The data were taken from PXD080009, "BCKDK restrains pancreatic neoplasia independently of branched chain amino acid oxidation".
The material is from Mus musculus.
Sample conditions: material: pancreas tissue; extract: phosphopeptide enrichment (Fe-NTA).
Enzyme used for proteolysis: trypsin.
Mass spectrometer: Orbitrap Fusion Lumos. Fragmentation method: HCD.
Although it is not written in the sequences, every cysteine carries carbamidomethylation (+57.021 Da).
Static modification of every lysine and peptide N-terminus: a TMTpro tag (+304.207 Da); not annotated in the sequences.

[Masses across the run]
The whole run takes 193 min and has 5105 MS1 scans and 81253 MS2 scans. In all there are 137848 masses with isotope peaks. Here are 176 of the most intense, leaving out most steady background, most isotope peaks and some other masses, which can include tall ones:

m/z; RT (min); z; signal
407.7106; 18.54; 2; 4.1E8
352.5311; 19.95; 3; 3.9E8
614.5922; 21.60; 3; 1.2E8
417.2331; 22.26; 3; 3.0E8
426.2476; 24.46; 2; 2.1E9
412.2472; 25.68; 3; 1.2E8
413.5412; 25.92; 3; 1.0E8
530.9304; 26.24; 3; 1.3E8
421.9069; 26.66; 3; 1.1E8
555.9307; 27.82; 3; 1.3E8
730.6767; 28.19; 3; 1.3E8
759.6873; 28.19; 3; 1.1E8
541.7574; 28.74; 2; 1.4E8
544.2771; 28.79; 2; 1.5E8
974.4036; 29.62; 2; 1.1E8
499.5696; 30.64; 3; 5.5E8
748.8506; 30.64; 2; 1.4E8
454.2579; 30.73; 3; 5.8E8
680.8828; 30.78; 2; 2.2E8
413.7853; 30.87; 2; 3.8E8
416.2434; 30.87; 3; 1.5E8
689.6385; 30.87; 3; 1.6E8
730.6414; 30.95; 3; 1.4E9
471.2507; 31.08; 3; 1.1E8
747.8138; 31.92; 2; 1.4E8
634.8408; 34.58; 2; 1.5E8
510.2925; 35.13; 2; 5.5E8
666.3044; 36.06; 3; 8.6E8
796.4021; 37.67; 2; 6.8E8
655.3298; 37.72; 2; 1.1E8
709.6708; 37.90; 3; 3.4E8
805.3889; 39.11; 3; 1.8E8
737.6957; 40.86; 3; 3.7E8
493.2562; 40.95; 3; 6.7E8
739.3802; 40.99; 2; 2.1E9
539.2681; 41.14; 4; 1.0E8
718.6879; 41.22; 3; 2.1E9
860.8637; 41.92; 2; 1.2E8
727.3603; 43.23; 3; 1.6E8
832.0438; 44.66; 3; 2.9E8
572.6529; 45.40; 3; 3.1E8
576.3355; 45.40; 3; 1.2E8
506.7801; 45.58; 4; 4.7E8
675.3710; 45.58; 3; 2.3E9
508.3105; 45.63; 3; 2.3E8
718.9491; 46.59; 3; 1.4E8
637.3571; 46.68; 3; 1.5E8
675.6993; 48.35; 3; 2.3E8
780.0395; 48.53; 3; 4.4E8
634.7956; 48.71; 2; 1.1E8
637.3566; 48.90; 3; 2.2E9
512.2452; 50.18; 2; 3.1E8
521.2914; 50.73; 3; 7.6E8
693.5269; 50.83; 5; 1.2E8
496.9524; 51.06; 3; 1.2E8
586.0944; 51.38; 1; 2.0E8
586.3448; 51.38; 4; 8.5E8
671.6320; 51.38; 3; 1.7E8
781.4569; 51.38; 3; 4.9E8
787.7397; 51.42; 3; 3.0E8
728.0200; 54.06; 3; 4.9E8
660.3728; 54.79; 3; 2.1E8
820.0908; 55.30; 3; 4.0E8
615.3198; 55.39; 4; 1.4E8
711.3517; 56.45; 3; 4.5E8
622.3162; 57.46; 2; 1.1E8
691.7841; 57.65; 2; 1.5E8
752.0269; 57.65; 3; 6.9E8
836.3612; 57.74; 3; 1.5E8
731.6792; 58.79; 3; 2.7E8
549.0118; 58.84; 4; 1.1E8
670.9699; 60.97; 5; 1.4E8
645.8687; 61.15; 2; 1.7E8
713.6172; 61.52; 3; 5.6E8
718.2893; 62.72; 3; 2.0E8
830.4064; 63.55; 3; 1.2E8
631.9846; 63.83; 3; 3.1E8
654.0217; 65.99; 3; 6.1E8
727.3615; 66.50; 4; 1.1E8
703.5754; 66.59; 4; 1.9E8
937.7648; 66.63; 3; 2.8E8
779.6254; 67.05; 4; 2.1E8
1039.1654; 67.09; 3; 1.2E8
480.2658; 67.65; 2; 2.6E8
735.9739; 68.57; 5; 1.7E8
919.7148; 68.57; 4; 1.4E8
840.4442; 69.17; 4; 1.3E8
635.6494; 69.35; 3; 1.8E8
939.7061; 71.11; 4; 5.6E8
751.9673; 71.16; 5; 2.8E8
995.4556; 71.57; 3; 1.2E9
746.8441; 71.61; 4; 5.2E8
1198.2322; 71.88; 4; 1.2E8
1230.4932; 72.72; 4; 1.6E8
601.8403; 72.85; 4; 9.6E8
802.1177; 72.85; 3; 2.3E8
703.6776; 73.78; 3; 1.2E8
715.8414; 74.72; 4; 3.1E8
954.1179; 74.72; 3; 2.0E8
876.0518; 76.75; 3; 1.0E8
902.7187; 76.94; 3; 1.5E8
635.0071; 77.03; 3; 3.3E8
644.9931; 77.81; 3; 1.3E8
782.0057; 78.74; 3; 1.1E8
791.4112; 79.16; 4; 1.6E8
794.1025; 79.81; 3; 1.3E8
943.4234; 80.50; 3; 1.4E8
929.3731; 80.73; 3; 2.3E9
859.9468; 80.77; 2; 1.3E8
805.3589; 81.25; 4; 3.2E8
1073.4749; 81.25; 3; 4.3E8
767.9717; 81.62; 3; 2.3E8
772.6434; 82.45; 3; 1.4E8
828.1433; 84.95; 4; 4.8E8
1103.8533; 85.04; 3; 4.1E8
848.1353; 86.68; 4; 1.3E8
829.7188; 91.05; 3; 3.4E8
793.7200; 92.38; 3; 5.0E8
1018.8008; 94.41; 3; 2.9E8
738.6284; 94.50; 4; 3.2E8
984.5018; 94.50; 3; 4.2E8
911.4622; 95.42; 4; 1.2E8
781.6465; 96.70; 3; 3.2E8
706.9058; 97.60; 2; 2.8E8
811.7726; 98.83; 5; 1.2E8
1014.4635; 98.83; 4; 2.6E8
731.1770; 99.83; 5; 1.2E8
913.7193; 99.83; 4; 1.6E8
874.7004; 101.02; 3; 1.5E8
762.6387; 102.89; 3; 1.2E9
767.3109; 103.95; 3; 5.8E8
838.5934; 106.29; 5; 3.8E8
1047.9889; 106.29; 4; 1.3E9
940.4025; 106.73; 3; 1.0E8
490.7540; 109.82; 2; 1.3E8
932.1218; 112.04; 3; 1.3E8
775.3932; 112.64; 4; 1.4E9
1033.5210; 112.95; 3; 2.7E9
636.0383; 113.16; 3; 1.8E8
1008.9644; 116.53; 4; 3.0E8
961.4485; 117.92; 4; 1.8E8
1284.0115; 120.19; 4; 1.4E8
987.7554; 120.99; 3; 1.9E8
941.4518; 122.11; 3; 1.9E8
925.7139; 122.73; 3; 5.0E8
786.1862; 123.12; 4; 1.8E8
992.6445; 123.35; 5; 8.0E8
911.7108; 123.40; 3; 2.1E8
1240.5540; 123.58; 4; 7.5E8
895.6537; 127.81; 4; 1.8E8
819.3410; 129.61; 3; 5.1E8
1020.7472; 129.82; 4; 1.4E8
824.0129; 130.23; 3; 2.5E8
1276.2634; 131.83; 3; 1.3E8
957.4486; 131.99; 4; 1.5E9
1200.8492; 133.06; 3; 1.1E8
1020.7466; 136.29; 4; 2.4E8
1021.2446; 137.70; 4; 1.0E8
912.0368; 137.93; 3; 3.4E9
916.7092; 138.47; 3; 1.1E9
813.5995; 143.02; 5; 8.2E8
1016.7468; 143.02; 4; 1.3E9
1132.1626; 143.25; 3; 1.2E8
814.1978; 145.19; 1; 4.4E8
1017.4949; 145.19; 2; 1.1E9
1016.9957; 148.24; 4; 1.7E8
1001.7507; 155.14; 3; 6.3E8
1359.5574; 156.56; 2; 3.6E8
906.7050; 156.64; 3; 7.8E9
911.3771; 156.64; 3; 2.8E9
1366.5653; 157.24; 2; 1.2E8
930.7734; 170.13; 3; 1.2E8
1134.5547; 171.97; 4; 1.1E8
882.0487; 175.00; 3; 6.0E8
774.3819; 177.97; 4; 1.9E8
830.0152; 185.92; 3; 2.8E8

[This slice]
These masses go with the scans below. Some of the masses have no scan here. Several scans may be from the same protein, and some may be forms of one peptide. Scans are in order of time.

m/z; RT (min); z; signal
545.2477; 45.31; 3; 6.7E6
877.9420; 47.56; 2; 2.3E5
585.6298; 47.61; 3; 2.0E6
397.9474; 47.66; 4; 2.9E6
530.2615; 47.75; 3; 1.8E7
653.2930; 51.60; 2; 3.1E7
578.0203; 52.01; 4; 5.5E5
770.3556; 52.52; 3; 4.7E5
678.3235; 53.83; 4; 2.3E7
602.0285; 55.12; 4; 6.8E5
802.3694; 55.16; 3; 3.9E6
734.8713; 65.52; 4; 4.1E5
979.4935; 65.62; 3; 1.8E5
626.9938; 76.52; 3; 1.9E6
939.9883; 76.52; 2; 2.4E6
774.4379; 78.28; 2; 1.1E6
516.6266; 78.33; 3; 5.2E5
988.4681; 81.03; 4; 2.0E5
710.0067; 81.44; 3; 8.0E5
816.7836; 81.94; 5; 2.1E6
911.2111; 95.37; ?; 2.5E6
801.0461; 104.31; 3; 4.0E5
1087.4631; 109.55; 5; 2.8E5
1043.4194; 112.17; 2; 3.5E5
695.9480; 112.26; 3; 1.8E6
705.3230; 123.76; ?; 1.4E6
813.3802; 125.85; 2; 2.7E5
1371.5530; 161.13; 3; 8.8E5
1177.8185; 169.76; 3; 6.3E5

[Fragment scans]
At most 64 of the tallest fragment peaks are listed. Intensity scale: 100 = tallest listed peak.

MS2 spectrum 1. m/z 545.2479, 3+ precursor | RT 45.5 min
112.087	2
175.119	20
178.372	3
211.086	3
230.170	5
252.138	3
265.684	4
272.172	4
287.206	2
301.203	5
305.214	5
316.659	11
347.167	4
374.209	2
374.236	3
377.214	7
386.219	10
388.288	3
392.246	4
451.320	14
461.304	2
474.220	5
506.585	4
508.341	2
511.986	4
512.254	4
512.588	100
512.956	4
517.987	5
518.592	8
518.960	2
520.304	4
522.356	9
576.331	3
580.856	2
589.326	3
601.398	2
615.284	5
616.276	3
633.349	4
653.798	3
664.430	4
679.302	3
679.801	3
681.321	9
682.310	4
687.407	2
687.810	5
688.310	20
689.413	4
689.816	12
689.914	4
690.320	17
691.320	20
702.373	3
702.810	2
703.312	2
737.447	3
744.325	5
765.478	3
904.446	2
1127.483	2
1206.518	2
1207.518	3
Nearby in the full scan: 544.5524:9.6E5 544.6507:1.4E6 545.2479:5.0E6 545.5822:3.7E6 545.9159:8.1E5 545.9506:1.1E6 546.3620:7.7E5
Best candidate: SQS[Phospho]WEERGDR
Confidence in the match: confident
Next best: n/a
Assigned peaks:
y1 175.119
y3 347.167
y4²⁺ 252.138
y5²⁺ 316.659
y7²⁺ 474.220
b1 392.246
b2 520.304
y5-NH3 615.284
y6-NH3 744.325
b3-H3PO4 589.326
b5-H3PO4 904.446
b9-H3PO4²⁺ 681.321
precursor-H3PO4³⁺ 512.588
immonium R-NH3 112.087
intact tag 305.214

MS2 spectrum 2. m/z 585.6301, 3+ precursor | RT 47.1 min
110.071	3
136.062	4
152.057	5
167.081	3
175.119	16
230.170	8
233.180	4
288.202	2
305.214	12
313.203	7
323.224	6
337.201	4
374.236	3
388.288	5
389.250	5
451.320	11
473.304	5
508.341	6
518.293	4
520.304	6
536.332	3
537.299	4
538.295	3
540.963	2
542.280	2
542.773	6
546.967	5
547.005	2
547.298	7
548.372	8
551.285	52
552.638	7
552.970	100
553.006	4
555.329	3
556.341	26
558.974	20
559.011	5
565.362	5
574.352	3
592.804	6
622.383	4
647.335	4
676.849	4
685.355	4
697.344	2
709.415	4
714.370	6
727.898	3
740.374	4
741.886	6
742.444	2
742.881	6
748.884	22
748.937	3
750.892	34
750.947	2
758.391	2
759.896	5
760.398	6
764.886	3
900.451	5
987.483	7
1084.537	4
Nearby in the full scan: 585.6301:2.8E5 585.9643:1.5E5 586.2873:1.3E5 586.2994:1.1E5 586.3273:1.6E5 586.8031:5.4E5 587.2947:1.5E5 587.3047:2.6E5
Best candidate: PAT[Phospho]PSGGREETLR
Confidence in the match: confident
Next best: n/a
Assigned peaks:
y1 175.119
y2 288.202
y3 389.250
y4 518.293
y5 647.335
y10²⁺ 551.285
b2 473.304
y8-NH3 900.451
y9-NH3 987.483
y10-NH3 1084.537
y10-H2O²⁺ 542.280
y10-NH3²⁺ 542.773
y11-H3PO4²⁺ 592.804
b3-H3PO4 556.341
b11-H3PO4²⁺ 685.355
precursor-H3PO4³⁺ 552.970
intact tag 305.214

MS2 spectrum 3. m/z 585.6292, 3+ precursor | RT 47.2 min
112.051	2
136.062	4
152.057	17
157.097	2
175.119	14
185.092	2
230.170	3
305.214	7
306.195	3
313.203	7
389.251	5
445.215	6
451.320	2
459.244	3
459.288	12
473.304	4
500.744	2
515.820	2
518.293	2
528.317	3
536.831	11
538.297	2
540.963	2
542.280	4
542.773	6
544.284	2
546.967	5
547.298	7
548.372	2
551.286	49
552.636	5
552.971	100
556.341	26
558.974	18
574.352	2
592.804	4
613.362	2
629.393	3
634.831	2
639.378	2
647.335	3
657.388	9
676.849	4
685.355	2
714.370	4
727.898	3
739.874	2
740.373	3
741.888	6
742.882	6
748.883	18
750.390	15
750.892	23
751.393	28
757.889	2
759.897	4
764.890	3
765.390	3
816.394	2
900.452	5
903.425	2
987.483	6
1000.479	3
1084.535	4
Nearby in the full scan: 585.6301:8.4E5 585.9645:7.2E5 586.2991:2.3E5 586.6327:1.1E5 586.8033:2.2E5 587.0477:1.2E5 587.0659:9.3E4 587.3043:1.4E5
The same precursor as scan 2 and at about the same time. The peaks in common include that scan's b2, y1, y3, y4, y5 and y10²⁺.
Best candidate: PAT[Phospho]PSGGREETLR
Confidence in the match: confident
Next best: n/a
Assigned peaks:
y1 175.119
y3 389.251
y4 518.293
y5 647.335
y8²⁺ 459.244
y10²⁺ 551.286
b2 473.304
y8-NH3 900.452
y9-NH3 987.483
y10-NH3 1084.535
y10-H2O²⁺ 542.280
y10-NH3²⁺ 542.773
y11-H3PO4²⁺ 592.804
b3-H3PO4 556.341
b10-H3PO4²⁺ 634.831
b11-H3PO4²⁺ 685.355
precursor-H3PO4³⁺ 552.971
PS-CO internal 157.097
PS internal 185.092
intact tag 305.214

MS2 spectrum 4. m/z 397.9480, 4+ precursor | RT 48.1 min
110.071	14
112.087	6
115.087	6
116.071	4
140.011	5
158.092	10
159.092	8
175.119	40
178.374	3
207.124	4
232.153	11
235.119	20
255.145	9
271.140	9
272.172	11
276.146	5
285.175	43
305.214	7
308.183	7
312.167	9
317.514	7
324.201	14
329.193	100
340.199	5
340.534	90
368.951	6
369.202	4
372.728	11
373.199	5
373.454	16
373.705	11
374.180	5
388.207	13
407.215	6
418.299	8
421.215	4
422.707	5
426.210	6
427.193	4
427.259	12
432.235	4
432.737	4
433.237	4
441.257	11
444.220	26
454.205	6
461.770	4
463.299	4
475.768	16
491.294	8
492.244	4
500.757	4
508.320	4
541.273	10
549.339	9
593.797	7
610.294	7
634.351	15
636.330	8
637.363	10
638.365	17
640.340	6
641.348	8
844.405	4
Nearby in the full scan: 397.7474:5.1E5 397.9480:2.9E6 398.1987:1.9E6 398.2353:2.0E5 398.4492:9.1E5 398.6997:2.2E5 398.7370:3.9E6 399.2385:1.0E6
Best candidate: WRPHS[Phospho]PDGPR
Confidence in the match: confident
Next best: n/a
Assigned peaks:
y1 175.119
y2 272.172
y3 329.193
y4 444.220
y5 541.273
y5²⁺ 271.140
b1 491.294
b2²⁺ 324.201
b3²⁺ 372.728
b4²⁺ 441.257
y1-NH3 158.092
y2-NH3 255.145
y3-NH3 312.167
y4-H2O 426.210
y4-NH3 427.193
y6-H3PO4 610.294
y7-H3PO4²⁺ 374.180
y8-H3PO4 844.405
y8-H3PO4²⁺ 422.707
y9-H3PO4²⁺ 500.757
b5-H3PO4²⁺ 475.768
a1 463.299
precursor-H3PO4⁴⁺ 373.454
PH-CO internal 207.124
PH internal 235.119
immonium H 110.071
immonium R-NH3 112.087
immonium W 159.092
intact tag 305.214
precursor-H3PO4⁴⁺ iso1 373.705

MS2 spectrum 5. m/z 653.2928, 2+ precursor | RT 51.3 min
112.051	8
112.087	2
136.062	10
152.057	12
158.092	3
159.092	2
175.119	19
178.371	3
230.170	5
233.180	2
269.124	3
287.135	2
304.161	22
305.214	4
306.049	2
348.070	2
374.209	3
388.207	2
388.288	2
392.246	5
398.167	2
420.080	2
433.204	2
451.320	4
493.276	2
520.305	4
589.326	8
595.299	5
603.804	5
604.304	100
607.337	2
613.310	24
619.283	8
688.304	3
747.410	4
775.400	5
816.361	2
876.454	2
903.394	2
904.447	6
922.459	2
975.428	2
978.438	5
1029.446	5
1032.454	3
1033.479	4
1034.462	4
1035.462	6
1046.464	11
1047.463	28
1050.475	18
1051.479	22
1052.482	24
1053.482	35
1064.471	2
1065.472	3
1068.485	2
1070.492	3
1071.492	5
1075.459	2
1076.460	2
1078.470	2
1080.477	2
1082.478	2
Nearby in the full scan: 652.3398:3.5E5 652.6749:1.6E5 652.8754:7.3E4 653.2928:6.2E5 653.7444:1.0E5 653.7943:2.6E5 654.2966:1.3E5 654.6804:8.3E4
Relative to scan 1, the neutral mass is about 328.15 Da lighter. Recurring here: scan 1's b1, b2 and y1.
Best candidate: SQS[Phospho]WEER
Confidence in the match: confident
Next best: n/a
Assigned peaks:
y1 175.119
y2 304.161
y3 433.204
y4 619.283
b1 392.246
b2 520.305
y1-NH3 158.092
y2-NH3 287.135
y5-H3PO4 688.304
y6-H3PO4 816.361
b3-H3PO4 589.326
b4-H3PO4 775.400
b5-H3PO4 904.447
precursor-H3PO4²⁺ 604.304
immonium R-NH3 112.087
immonium W 159.092
intact tag 305.214

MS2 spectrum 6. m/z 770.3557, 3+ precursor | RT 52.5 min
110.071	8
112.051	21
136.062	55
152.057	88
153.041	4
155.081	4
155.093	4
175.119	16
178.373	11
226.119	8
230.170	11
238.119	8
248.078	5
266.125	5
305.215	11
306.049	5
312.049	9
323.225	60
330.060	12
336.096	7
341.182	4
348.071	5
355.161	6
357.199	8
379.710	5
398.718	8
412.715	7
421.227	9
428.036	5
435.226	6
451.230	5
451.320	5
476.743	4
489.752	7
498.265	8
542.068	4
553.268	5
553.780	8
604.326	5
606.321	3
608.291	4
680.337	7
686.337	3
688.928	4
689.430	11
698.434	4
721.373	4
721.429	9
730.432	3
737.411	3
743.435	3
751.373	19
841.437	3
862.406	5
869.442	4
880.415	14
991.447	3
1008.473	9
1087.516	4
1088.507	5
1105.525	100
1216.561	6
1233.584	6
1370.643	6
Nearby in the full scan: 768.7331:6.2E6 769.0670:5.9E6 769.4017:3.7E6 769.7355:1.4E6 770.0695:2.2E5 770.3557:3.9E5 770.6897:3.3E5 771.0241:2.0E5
Best candidate: PGT[Phospho]PSDHQPQEATQFER
Confidence in the match: possible
Next best: PGTPS[Phospho]DHQPQEATQFER, possible
Too few site-determining ions to place the modification firmly.
Assigned peaks (best match):
y1 175.119
y3 451.230
y3²⁺ 226.119
y5 680.337
y6 751.373
y7 880.415
y8 1008.473
y9 1105.525
y9²⁺ 553.268
y10 1233.584
y11 1370.643
y7-H2O 862.406
y8-NH3 991.447
y9-H2O 1087.516
y9-NH3 1088.507
y10-NH3 1216.561
y10-H2O²⁺ 608.291
b6-H3PO4 841.437
b7-H3PO4²⁺ 489.752
b8-H3PO4²⁺ 553.780
GT[Phospho]P internal 336.096
PQE internal 355.161
immonium H 110.071
intact tag 305.215

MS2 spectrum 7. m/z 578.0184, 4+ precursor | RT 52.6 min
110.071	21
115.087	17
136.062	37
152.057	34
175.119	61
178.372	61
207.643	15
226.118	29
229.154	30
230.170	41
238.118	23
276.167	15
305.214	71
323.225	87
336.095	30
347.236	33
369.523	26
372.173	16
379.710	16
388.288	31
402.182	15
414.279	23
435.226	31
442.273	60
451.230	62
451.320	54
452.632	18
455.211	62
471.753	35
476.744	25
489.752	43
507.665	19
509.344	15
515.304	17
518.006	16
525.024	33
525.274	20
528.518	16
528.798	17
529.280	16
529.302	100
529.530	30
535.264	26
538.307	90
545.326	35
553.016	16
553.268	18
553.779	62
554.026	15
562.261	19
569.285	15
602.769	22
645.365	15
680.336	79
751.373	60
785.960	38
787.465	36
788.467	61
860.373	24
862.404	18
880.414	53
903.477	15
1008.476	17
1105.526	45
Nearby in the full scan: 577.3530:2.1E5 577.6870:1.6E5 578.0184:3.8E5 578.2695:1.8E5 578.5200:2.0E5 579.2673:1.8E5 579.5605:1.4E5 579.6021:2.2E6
Best candidate: PGT[Phospho]PSDHQPQEATQFER
Confidence in the match: likely
Next best: PGTPS[Phospho]DHQPQEATQFER, unlikely
Too few site-determining ions to place the modification firmly.
Assigned peaks (best match):
y1 175.119
y3 451.230
y3²⁺ 226.118
y5 680.336
y6 751.373
y7 880.414
y8 1008.476
y9 1105.526
y9²⁺ 553.268
b8²⁺ 602.769
y4-NH3 562.261
y7-H2O 862.404
b7-H3PO4²⁺ 489.752
b8-H3PO4²⁺ 553.779
GT[Phospho]P internal 336.095
immonium H 110.071
intact tag 305.214

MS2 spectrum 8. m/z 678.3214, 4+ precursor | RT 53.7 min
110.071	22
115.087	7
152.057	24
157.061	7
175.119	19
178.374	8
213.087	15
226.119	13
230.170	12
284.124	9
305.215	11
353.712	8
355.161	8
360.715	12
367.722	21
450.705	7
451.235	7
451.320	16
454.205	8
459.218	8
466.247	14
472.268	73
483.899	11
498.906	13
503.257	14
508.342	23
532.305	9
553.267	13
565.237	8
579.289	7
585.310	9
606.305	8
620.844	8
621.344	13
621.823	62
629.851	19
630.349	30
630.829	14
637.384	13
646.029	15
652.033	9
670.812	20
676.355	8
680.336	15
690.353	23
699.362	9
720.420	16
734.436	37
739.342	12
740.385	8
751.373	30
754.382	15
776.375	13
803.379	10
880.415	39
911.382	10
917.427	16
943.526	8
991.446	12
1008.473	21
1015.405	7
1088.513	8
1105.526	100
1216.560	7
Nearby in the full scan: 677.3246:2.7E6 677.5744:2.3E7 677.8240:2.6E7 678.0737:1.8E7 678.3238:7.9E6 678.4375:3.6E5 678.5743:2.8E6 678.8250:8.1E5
Best candidate: SSARPGT[Phospho]PSDHQPQEATQFER
Confidence in the match: likely
Next best: S[Phospho]SARPGTPSDHQPQEATQFER, unlikely; SS[Phospho]ARPGTPSDHQPQEATQFER, unlikely
Too few site-determining ions to place the modification firmly.
Assigned peaks (best match):
y1 175.119
y3 451.235
y3²⁺ 226.119
y4 579.289
y5 680.336
y6 751.373
y7 880.415
y8 1008.473
y9 1105.526
y9²⁺ 553.267
b4²⁺ 353.712
b10²⁺ 670.812
b11²⁺ 739.342
y8-NH3 991.446
y10-NH3 1216.560
b3-H2O 532.305
b7-H3PO4 943.526
b7-H3PO4²⁺ 472.268
b10-H3PO4²⁺ 621.823
b11-H3PO4²⁺ 690.353
b12-H3PO4²⁺ 754.382
PQE internal 355.161
PSDHQ internal 565.237
immonium H 110.071
intact tag 305.215

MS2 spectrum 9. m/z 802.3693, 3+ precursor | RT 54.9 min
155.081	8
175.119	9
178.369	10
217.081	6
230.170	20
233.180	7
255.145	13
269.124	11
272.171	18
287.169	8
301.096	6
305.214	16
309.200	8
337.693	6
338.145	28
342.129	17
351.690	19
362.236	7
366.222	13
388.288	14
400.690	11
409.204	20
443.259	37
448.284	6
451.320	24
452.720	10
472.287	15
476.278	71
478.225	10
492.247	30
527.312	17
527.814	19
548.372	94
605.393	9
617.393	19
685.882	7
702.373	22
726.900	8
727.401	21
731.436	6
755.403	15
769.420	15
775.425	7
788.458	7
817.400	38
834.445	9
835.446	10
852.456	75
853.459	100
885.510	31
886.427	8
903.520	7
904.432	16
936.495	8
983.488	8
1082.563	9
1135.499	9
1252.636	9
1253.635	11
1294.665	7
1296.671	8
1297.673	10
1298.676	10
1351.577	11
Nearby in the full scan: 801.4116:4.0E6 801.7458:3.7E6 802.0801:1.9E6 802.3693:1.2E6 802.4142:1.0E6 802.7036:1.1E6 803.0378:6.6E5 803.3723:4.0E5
Best candidate: GNPEDSCASEAPGNS[Phospho]PK
Confidence in the match: confident
Next best: n/a
Assigned peaks:
y1 451.320
y2 548.372
y5 886.427
y6 983.488
y6²⁺ 492.247
b1 362.236
b2 476.278
b4 702.373
b5 817.400
b6 904.432
b8 1135.499
b10 1351.577
y3-H3PO4 617.393
y3-H3PO4²⁺ 309.200
y4-H3PO4 731.436
y4-H3PO4²⁺ 366.222
y5-H3PO4 788.458
y6-H3PO4 885.510
y6-H3PO4²⁺ 443.259
a2 448.284
PG internal 155.081
SE internal 217.081
PGN internal 269.124
PED internal 342.129
intact tag 305.214

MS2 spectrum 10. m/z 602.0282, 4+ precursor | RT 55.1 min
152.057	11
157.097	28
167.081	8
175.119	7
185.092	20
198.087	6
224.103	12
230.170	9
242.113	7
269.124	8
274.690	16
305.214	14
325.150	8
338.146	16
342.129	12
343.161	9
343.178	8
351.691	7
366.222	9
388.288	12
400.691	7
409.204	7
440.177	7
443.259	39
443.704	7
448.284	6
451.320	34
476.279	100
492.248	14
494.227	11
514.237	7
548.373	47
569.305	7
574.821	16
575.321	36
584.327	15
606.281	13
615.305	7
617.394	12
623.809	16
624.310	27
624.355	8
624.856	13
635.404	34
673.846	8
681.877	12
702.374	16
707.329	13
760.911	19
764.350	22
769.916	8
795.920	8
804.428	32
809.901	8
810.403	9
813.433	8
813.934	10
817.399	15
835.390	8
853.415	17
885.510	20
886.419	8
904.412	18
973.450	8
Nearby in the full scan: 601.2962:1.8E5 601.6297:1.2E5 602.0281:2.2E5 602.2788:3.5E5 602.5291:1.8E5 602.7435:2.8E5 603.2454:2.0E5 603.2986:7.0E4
Same neutral mass as scan 9, at another charge and at about the same time. The peaks in common include that scan's b2, b4, b5, y1, y2 and y6²⁺.
Best candidate: GNPEDSCASEAPGNS[Phospho]PK
Confidence in the match: confident
Next best: n/a
Assigned peaks:
y1 451.320
y2 548.373
y2²⁺ 274.690
y6²⁺ 492.248
b2 476.279
b4 702.374
b5 817.399
y3-H3PO4 617.394
y4-H3PO4²⁺ 366.222
y6-H3PO4 885.510
y6-H3PO4²⁺ 443.259
y16-H3PO4²⁺ 973.450
a2 448.284
PGN internal 269.124
PED internal 342.129
intact tag 305.214

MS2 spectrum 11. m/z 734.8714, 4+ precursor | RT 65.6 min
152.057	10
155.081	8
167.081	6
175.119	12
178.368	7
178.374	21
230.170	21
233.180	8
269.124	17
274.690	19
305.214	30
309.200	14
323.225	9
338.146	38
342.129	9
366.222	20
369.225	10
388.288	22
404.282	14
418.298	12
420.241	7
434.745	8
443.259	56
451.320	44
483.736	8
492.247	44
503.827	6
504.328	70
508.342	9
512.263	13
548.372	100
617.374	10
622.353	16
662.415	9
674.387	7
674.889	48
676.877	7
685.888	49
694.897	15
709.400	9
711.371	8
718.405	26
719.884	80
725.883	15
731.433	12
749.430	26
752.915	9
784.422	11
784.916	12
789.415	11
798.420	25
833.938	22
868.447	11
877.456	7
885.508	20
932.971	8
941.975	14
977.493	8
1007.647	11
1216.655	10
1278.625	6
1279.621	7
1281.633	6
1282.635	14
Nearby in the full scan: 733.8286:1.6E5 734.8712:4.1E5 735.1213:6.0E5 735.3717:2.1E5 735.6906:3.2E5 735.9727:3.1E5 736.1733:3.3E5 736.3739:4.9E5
Relative to scan 9, the neutral mass is about 531.37 Da heavier. The peaks in common include that scan's y1, y2 and y6²⁺. Moved by the same mass: that scan's b2 to 1007.647 (b4 here).
Best candidate: VKGNPEDSCASEAPGNS[Phospho]PK
Confidence in the match: confident
Next best: n/a
Assigned peaks:
y1 451.320
y2 548.372
y2²⁺ 274.690
y6²⁺ 492.247
b1 404.282
b4 1007.647
b4²⁺ 504.328
b6²⁺ 617.374
b7²⁺ 674.889
b8²⁺ 718.405
b9²⁺ 798.420
b10²⁺ 833.938
b11²⁺ 877.456
b12²⁺ 941.975
b13²⁺ 977.493
y3-H3PO4²⁺ 309.200
y4-H3PO4 731.433
y4-H3PO4²⁺ 366.222
y6-H3PO4 885.508
y6-H3PO4²⁺ 443.259
y6-NH3²⁺ 483.736
b8-H2O²⁺ 709.400
b9-H2O²⁺ 789.415
b11-H2O²⁺ 868.447
b12-H2O²⁺ 932.971
PG internal 155.081
GNP internal 269.124
PED internal 342.129
intact tag 305.214

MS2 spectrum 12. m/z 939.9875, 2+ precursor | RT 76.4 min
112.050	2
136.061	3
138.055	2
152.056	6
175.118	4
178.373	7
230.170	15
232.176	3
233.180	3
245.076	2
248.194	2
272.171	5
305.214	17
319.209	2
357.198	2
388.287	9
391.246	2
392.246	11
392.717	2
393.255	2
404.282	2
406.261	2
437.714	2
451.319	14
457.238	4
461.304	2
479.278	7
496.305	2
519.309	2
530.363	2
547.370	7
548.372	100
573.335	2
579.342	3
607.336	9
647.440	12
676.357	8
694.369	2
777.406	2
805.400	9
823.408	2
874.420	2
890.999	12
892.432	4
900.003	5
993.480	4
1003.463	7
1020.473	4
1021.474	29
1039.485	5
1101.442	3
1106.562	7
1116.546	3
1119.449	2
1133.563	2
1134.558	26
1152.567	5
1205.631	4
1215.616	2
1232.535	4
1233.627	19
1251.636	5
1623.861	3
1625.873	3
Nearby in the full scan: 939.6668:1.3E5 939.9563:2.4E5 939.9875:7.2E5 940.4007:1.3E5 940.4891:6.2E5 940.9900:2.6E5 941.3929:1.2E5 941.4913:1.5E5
Best candidate: SSQSES[Phospho]EIVPK
Confidence in the match: confident
Next best: n/a
Assigned peaks:
y1 451.319
y2 548.372
y3 647.440
b1 392.246
b2 479.278
b3 607.336
b4 694.369
b5 823.408
b7 1119.449
b8 1232.535
y2-H2O 530.363
b4-H2O 676.357
b5-H2O 805.400
b6-H3PO4 892.432
b7-H3PO4 1021.474
b7-H2O 1101.442
b8-H3PO4 1134.558
b9-H3PO4 1233.627
a3 579.342
precursor-H3PO4²⁺ 890.999
intact tag 305.214

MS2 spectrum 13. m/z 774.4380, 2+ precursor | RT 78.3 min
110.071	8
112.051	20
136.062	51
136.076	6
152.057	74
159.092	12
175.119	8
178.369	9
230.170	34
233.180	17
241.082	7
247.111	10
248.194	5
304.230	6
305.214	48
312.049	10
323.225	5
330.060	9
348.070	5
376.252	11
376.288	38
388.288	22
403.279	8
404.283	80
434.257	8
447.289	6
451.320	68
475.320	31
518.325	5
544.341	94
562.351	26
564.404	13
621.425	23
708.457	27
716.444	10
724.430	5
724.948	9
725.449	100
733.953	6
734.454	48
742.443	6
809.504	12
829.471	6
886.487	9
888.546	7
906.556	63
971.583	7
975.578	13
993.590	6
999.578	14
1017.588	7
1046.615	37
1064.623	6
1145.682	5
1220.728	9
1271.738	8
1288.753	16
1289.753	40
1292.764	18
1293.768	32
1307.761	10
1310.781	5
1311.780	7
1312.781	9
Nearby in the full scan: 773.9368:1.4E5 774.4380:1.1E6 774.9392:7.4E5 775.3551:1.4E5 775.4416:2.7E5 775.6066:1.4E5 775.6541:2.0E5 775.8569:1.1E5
Best candidate: VAS[Phospho]PTSGLK
Confidence in the match: confident
Next best: n/a
Assigned peaks:
y1 451.320
y2 564.404
y3 621.425
y4 708.457
y5 809.504
y6 906.556
b1 404.283
b2 475.320
y6-H2O 888.546
y7-H3PO4 975.578
y8-H3PO4 1046.615
b3-H3PO4 544.341
b5-H3PO4 742.443
b6-H3PO4 829.471
b7-H3PO4 886.487
b8-H3PO4 999.578
a1 376.288
precursor-H3PO4²⁺ 725.449
intact tag 305.214

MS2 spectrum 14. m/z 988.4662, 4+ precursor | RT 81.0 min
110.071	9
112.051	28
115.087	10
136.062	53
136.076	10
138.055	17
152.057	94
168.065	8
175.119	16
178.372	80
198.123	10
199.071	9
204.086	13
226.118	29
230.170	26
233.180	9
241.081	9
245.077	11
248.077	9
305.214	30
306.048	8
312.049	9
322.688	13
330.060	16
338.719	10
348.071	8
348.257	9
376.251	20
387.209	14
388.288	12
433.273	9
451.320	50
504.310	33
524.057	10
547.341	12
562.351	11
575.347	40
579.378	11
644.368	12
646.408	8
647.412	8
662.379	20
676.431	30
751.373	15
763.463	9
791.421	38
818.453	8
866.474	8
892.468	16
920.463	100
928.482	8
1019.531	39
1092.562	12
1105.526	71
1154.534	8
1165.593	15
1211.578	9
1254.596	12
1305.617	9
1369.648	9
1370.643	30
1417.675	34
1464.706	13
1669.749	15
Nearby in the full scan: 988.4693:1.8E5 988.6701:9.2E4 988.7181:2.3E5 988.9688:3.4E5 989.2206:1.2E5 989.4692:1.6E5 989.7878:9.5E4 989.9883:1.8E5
Best candidate: AGAASEEVPQTSLSSARPGT[Phospho]PSDHQPQEATQFER
Confidence in the match: possible
Next best: AGAASEEVPQTSLSS[Phospho]ARPGTPSDHQPQEATQFER, unlikely; AGAASEEVPQTSLS[Phospho]SARPGTPSDHQPQEATQFER, unlikely
Too few site-determining ions to place the modification firmly.
Assigned peaks (best match):
y1 175.119
y3²⁺ 226.118
y6 751.373
y9 1105.526
y11 1370.643
y14 1669.749
b1 376.251
b2 433.273
b3 504.310
b4 575.347
b5 662.379
b6 791.421
b7 920.463
b8 1019.531
y21-H3PO4²⁺ 1154.534
y23-H3PO4²⁺ 1254.596
y26-H3PO4²⁺ 1417.675
b5-H2O 644.368
b20-H3PO4²⁺ 1092.562
a1 348.257
a7 892.468
immonium H 110.071
intact tag 305.214

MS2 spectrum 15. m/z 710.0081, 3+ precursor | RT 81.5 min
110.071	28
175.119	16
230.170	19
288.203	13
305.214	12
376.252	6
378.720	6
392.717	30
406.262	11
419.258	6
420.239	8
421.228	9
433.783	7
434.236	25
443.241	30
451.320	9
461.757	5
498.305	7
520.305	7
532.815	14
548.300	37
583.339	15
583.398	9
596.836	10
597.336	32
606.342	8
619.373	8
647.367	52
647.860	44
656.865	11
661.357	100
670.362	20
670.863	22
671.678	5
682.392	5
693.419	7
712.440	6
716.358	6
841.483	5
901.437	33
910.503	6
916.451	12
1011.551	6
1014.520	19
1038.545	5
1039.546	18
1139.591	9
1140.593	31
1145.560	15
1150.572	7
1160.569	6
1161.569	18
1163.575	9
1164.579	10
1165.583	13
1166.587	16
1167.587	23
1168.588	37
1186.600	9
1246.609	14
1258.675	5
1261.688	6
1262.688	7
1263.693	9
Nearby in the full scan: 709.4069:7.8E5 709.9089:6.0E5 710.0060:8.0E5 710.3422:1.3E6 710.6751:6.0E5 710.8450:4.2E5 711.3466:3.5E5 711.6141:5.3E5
Best candidate: NEVHTMLGQS[Phospho]TEEIR
Confidence in the match: possible
Next best: NEVHTMLGQST[Phospho]EEIR, possible
Too few site-determining ions to place the modification firmly.
Assigned peaks (best match):
y1 175.119
y2 288.203
b1 419.258
b2 548.300
b3 647.367
b4²⁺ 392.717
b5²⁺ 443.241
y6-H3PO4 716.358
y8-H3PO4 901.437
y9-H3PO4 1014.520
y10-H3PO4 1145.560
y11-H3PO4 1246.609
b5-H2O²⁺ 434.236
a2 520.305
a3 619.373
immonium H 110.071
intact tag 305.214

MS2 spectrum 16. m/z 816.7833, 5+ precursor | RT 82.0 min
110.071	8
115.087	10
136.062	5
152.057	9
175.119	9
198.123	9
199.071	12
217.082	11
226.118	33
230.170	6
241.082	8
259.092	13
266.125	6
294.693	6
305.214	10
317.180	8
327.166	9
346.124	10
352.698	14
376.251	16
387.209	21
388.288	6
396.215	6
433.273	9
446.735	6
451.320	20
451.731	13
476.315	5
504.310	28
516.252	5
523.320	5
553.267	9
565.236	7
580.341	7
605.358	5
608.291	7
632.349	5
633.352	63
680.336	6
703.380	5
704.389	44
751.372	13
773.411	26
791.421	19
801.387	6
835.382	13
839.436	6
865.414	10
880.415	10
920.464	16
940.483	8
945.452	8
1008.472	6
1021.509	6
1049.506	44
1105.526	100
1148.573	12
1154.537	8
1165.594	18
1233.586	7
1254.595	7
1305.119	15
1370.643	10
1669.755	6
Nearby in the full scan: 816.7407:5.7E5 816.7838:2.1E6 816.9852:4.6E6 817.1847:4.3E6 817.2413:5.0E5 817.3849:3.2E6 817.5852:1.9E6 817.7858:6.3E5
Best candidate: AGAEASEEVPQTSLSSARPGT[Phospho]PSDHQPQEATQFER
Confidence in the match: possible
Next best: AGAEASEEVPQTSLSS[Phospho]ARPGTPSDHQPQEATQFER, unlikely; AGAEASEEVPQTSLS[Phospho]SARPGTPSDHQPQEATQFER, unlikely
Too few site-determining ions to place the modification firmly.
Assigned peaks (best match):
y1 175.119
y3²⁺ 226.118
y5 680.336
y6 751.372
y7 880.415
y8 1008.472
y9 1105.526
y9²⁺ 553.267
y10 1233.586
y11 1370.643
y14 1669.755
y14²⁺ 835.382
b1 376.251
b2 433.273
b3 504.310
b4 633.352
b5 704.389
b6 791.421
b7 920.464
b8 1049.506
b9 1148.573
b22²⁺ 1254.595
y10-H2O²⁺ 608.291
y21-H3PO4²⁺ 1154.537
y24-H3PO4²⁺ 1305.119
b6-H2O 773.411
a3 476.315
a4 605.358
a8 1021.509
SE-H2O internal 199.071
SE internal 217.082
EE-H2O internal 241.082
EE internal 259.092
HQ internal 266.125
PQT internal 327.166
SEE internal 346.124
PSDHQ internal 565.236
immonium H 110.071
intact tag 305.214

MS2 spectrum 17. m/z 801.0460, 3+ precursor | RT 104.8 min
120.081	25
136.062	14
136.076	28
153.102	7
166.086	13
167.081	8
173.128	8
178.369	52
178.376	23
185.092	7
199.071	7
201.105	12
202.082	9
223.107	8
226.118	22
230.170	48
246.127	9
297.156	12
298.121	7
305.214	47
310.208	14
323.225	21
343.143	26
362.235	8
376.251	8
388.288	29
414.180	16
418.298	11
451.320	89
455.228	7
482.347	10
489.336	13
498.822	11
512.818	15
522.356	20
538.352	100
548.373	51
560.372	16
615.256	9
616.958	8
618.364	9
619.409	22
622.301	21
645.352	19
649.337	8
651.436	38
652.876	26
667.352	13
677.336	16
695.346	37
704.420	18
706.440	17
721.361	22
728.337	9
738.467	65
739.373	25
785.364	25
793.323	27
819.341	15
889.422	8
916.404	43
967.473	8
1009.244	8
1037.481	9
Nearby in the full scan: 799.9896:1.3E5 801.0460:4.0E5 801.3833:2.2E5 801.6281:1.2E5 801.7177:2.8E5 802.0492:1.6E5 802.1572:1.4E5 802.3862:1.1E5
Best candidate: SDDYMPMS[Phospho]PTSVSAPK
Confidence in the match: possible
Next best: SDDYMPMSPTS[Phospho]VSAPK, unlikely; SDDYMPMSPT[Phospho]SVSAPK, unlikely
Too few site-determining ions to place the modification firmly.
Assigned peaks (best match):
y1 451.320
y2 548.373
y3 619.409
y3²⁺ 310.208
y4 706.440
b3 622.301
b4 785.364
b5 916.404
immonium Y 136.076
intact tag 305.214

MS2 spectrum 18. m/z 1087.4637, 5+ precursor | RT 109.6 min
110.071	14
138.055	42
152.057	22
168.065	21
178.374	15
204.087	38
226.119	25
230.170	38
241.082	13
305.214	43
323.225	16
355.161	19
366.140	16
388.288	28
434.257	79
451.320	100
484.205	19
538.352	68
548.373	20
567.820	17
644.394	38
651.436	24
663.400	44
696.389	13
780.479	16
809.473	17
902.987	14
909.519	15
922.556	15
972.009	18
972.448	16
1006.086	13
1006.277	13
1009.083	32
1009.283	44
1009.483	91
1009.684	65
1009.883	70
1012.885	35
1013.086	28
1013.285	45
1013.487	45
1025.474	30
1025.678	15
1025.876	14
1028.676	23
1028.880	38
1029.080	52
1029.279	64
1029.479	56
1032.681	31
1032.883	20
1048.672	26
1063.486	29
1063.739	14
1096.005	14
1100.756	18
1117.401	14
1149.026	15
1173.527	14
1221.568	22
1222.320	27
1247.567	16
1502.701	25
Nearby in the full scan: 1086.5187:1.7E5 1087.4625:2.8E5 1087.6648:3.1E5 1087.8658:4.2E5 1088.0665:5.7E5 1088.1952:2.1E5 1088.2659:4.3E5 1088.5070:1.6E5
Best candidate: EPIPEEQEMDFRPVEEGEERS[Phospho]DS[Phospho]DS[Phospho]S[Phospho]HNEEAKEPDK
Confidence in the match: possible
Next best: n/a
Assigned peaks:
y1 451.320
y3 663.400
y10²⁺ 902.987
b1 434.257
b3 644.394
b10 1502.701
immonium H 110.071
intact tag 305.214

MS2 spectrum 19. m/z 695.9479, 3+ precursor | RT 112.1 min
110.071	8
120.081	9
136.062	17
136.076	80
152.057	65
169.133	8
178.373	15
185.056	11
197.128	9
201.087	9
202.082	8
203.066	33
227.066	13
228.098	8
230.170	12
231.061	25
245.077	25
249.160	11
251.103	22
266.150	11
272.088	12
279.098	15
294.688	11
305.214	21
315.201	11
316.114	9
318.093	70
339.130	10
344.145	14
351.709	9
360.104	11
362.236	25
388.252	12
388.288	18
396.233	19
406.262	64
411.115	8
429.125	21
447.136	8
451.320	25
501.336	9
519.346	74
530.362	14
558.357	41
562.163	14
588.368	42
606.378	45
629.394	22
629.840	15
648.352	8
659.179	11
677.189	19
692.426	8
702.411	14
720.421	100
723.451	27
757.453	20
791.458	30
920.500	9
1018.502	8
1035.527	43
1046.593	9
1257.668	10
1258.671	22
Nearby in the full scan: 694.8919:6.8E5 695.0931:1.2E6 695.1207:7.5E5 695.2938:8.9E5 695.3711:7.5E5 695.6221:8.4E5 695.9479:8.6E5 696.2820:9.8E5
Best candidate: TLSNAEDYLDDEDS[Phospho]D
Confidence in the match: confident
Next best: n/a
Assigned peaks:
b1 406.262
b2 519.346
b3 606.378
b4 720.421
b5 791.458
b6 920.500
b7 1035.527
y2-H3PO4 203.066
y3-H3PO4 318.093
y4-H3PO4 447.136
y5-H3PO4 562.163
y6-H3PO4 677.189
b2-H2O 501.336
b3-H2O 588.368
b4-H2O 702.411
b7-NH3 1018.502
a4 692.426
AE internal 201.087
SN internal 202.082
ED-H2O internal 227.066
DD internal 231.061
ED internal 245.077
DY-CO internal 251.103
DY internal 279.098
AED internal 316.114
LDD internal 344.145
DDE internal 360.104
immonium Y 136.076
intact tag 305.214

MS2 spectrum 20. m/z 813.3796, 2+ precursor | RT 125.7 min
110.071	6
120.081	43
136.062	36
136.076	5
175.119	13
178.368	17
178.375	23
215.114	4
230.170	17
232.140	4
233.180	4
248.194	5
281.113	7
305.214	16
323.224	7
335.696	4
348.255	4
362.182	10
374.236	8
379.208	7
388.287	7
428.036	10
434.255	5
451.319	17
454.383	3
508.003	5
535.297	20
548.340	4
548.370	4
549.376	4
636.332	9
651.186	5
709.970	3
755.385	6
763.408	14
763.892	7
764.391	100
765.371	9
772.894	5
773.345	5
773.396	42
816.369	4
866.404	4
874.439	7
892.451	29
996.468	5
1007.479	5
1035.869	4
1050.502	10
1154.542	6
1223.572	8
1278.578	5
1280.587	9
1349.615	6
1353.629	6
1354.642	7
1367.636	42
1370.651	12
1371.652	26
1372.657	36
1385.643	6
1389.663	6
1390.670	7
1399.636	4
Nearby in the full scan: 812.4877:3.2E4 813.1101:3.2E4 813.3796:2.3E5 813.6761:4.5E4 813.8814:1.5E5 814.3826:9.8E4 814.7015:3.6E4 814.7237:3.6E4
Best candidate: S[Phospho]FDEVEGVFGR
Confidence in the match: confident
Next best: n/a
Assigned peaks:
y1 175.119
y2 232.140
y3 379.208
y5 535.297
y7 763.408
y8 892.451
y9 1007.479
y10 1154.542
y2-NH3 215.114
y3-NH3 362.182
y8-H2O 874.439
b3-H3PO4 636.332
b4-H3PO4 765.371
b7-H3PO4 1050.502
precursor-H3PO4²⁺ 764.391
immonium F 120.081
intact tag 305.214

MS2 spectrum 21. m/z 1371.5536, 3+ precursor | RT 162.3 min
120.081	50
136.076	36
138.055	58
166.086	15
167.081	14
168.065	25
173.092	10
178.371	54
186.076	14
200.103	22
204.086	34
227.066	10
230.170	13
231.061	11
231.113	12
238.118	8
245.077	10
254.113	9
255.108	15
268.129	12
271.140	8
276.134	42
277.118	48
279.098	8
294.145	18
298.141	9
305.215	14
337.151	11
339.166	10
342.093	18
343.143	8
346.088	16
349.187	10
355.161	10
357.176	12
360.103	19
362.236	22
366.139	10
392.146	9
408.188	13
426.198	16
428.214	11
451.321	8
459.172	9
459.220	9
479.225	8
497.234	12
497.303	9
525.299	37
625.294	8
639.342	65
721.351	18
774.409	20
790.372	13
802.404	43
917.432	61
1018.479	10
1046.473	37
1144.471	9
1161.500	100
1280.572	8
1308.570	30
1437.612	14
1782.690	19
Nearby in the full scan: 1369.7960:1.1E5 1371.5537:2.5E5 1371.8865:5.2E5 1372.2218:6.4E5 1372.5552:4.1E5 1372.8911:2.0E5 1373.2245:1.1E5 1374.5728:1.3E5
Best candidate: GYNYDEDFEDDDLYGQS[Phospho]VEDDYCISPSTAAQF
Confidence in the match: possible
Next best: GYNYDEDFEDDDLYGQSVEDDYCIS[Phospho]PSTAAQF, unlikely
Too few site-determining ions to place the modification firmly.
Assigned peaks (best match):
y1 166.086
y2 294.145
y7 721.351
b1 362.236
b2 525.299
b3 639.342
b4 802.404
b5 917.432
b6 1046.473
b7 1161.500
b8 1308.570
b9 1437.612
b12 1782.690
y2-H2O 276.134
y2-NH3 277.118
y8-H2O 790.372
b7-NH3 1144.471
a2 497.303
a4 774.409
a6 1018.479
a8 1280.572
TA internal 173.092
AQ internal 200.103
DE-H2O internal 227.066
DD internal 231.061
DE internal 245.077
AAQ internal 271.140
YD internal 279.098
DED-H2O internal 342.093
DDD internal 346.088
PSTA internal 357.176
DED internal 360.103
EDF internal 392.146
PSTAA internal 428.214
DDDL internal 459.172
immonium F 120.081
immonium Y 136.076
intact tag 305.215

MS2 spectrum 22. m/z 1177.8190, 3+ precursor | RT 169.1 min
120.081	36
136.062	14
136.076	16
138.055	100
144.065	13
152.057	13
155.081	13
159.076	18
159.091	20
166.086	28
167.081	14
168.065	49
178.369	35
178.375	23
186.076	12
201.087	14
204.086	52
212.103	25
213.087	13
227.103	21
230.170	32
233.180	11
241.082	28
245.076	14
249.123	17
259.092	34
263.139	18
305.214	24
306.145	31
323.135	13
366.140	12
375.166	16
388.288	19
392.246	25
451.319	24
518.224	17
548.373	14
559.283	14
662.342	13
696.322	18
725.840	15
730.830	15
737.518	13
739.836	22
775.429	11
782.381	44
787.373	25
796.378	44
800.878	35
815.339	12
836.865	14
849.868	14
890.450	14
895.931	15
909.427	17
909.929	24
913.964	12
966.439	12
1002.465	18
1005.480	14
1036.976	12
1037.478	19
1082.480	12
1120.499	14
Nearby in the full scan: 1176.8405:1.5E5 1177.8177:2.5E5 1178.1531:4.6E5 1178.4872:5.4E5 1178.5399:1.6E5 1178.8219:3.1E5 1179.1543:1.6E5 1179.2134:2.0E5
Best candidate: SGSGS[Phospho]IDDDRDSLPEWCLEDAEEEMGTF
Confidence in the match: possible
Next best: SGS[Phospho]GSIDDDRDSLPEWCLEDAEEEMGTF, unlikely
Too few site-determining ions to place the modification firmly.
Assigned peaks (best match):
y1 166.086
b1 392.246
y2-H2O 249.123
y3-H2O 306.145
b5-H3PO4 662.342
b6-H3PO4 775.429
b7-H3PO4 890.450
b8-H3PO4 1005.480
b9-H3PO4 1120.499
b11-H3PO4²⁺ 696.322
b12-H3PO4²⁺ 739.836
b13-H3PO4²⁺ 796.378
b13-NH3²⁺ 836.865
b15-H3PO4²⁺ 909.427
b16-H3PO4²⁺ 1002.465
b17-H3PO4²⁺ 1082.480
PEWCLE internal 815.339
immonium F 120.081
immonium W 159.091
intact tag 305.214
b15-H3PO4²⁺ iso1 909.929

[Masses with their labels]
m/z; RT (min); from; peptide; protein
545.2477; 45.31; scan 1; SQS[Phospho]WEERGDR; Gigyf2
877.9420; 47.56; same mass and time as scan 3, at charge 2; PAT[Phospho]PSGGREETLR; Cys1
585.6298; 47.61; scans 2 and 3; PAT[Phospho]PSGGREETLR; Cys1
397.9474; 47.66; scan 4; WRPHS[Phospho]PDGPR; Gigyf2
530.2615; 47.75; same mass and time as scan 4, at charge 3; WRPHS[Phospho]PDGPR; Gigyf2
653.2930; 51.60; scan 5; SQS[Phospho]WEER; Gigyf2
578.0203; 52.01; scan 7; PGT[Phospho]PSDHQPQEATQFER (site uncertain); Gigyf2
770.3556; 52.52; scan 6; PGT[Phospho]PSDHQPQEATQFER (site uncertain); Gigyf2
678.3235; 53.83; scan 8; SSARPGT[Phospho]PSDHQPQEATQFER (site uncertain); Gigyf2
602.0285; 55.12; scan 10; GNPEDSCASEAPGNS[Phospho]PK; Cys1
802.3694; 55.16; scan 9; GNPEDSCASEAPGNS[Phospho]PK; Cys1
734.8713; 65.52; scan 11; VKGNPEDSCASEAPGNS[Phospho]PK; Cys1
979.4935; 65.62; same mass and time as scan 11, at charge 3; VKGNPEDSCASEAPGNS[Phospho]PK; Cys1
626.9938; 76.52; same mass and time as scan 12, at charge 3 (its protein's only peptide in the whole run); SSQSES[Phospho]EIVPK; Hbs1l (rests on one peptide)
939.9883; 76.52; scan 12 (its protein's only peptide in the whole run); SSQSES[Phospho]EIVPK; Hbs1l (rests on one peptide)
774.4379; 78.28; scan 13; VAS[Phospho]PTSGLK; Irs2
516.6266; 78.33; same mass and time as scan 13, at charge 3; VAS[Phospho]PTSGLK; Irs2
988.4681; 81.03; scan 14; AGAASEEVPQTSLSSARPGT[Phospho]PSDHQPQEATQFER (site uncertain); a variant or close relative of Gigyf2
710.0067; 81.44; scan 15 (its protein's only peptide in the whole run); NEVHTMLGQS[Phospho]TEEIR (site uncertain); Apoe (rests on one peptide)
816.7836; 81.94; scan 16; AGAEASEEVPQTSLSSARPGT[Phospho]PSDHQPQEATQFER (site uncertain); Gigyf2
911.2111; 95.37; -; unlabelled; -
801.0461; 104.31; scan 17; SDDYMPMS[Phospho]PTSVSAPK (uncertain); Irs2, if the peptide is right
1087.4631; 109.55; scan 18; EPIPEEQEMDFRPVEEGEERS[Phospho]DS[Phospho]DS[Phospho]S[Phospho]HNEEAKEPDK (only a guess); Gigyf2, if the peptide is right
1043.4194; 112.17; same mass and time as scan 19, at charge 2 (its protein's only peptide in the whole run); TLSNAEDYLDDEDS[Phospho]D; Ostf1 (rests on one peptide)
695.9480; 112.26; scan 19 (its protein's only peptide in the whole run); TLSNAEDYLDDEDS[Phospho]D; Ostf1 (rests on one peptide)
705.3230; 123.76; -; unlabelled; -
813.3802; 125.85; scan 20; S[Phospho]FDEVEGVFGR; Gigyf2
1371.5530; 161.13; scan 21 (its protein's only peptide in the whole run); GYNYDEDFEDDDLYGQS[Phospho]VEDDYCISPSTAAQF (site uncertain); Hbs1l (rests on one peptide)
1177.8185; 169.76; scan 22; SGSGS[Phospho]IDDDRDSLPEWCLEDAEEEMGTF (site uncertain); Gigyf2

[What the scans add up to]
- Scans 1, 4, 5, 6, 7, 8, 14, 16, 20 and 22: 9 peptides of GRB10-interacting GYF protein 2 (Gigyf2, Q6Y7W8) or of its close relatives. Scan 18 may belong here too.
- Scans 2, 3, 9, 10 and 11: 3 peptides of Cystin-1 (Cys1, Q8R4T1). These scans cover residues 53-65 and 100-118 of its 145 residues.
- Scans 12 and 21: 2 peptides of HBS1-like protein (Hbs1l, Q69ZS7). These scans cover residues 9-40 and 147-157 of its 682 residues.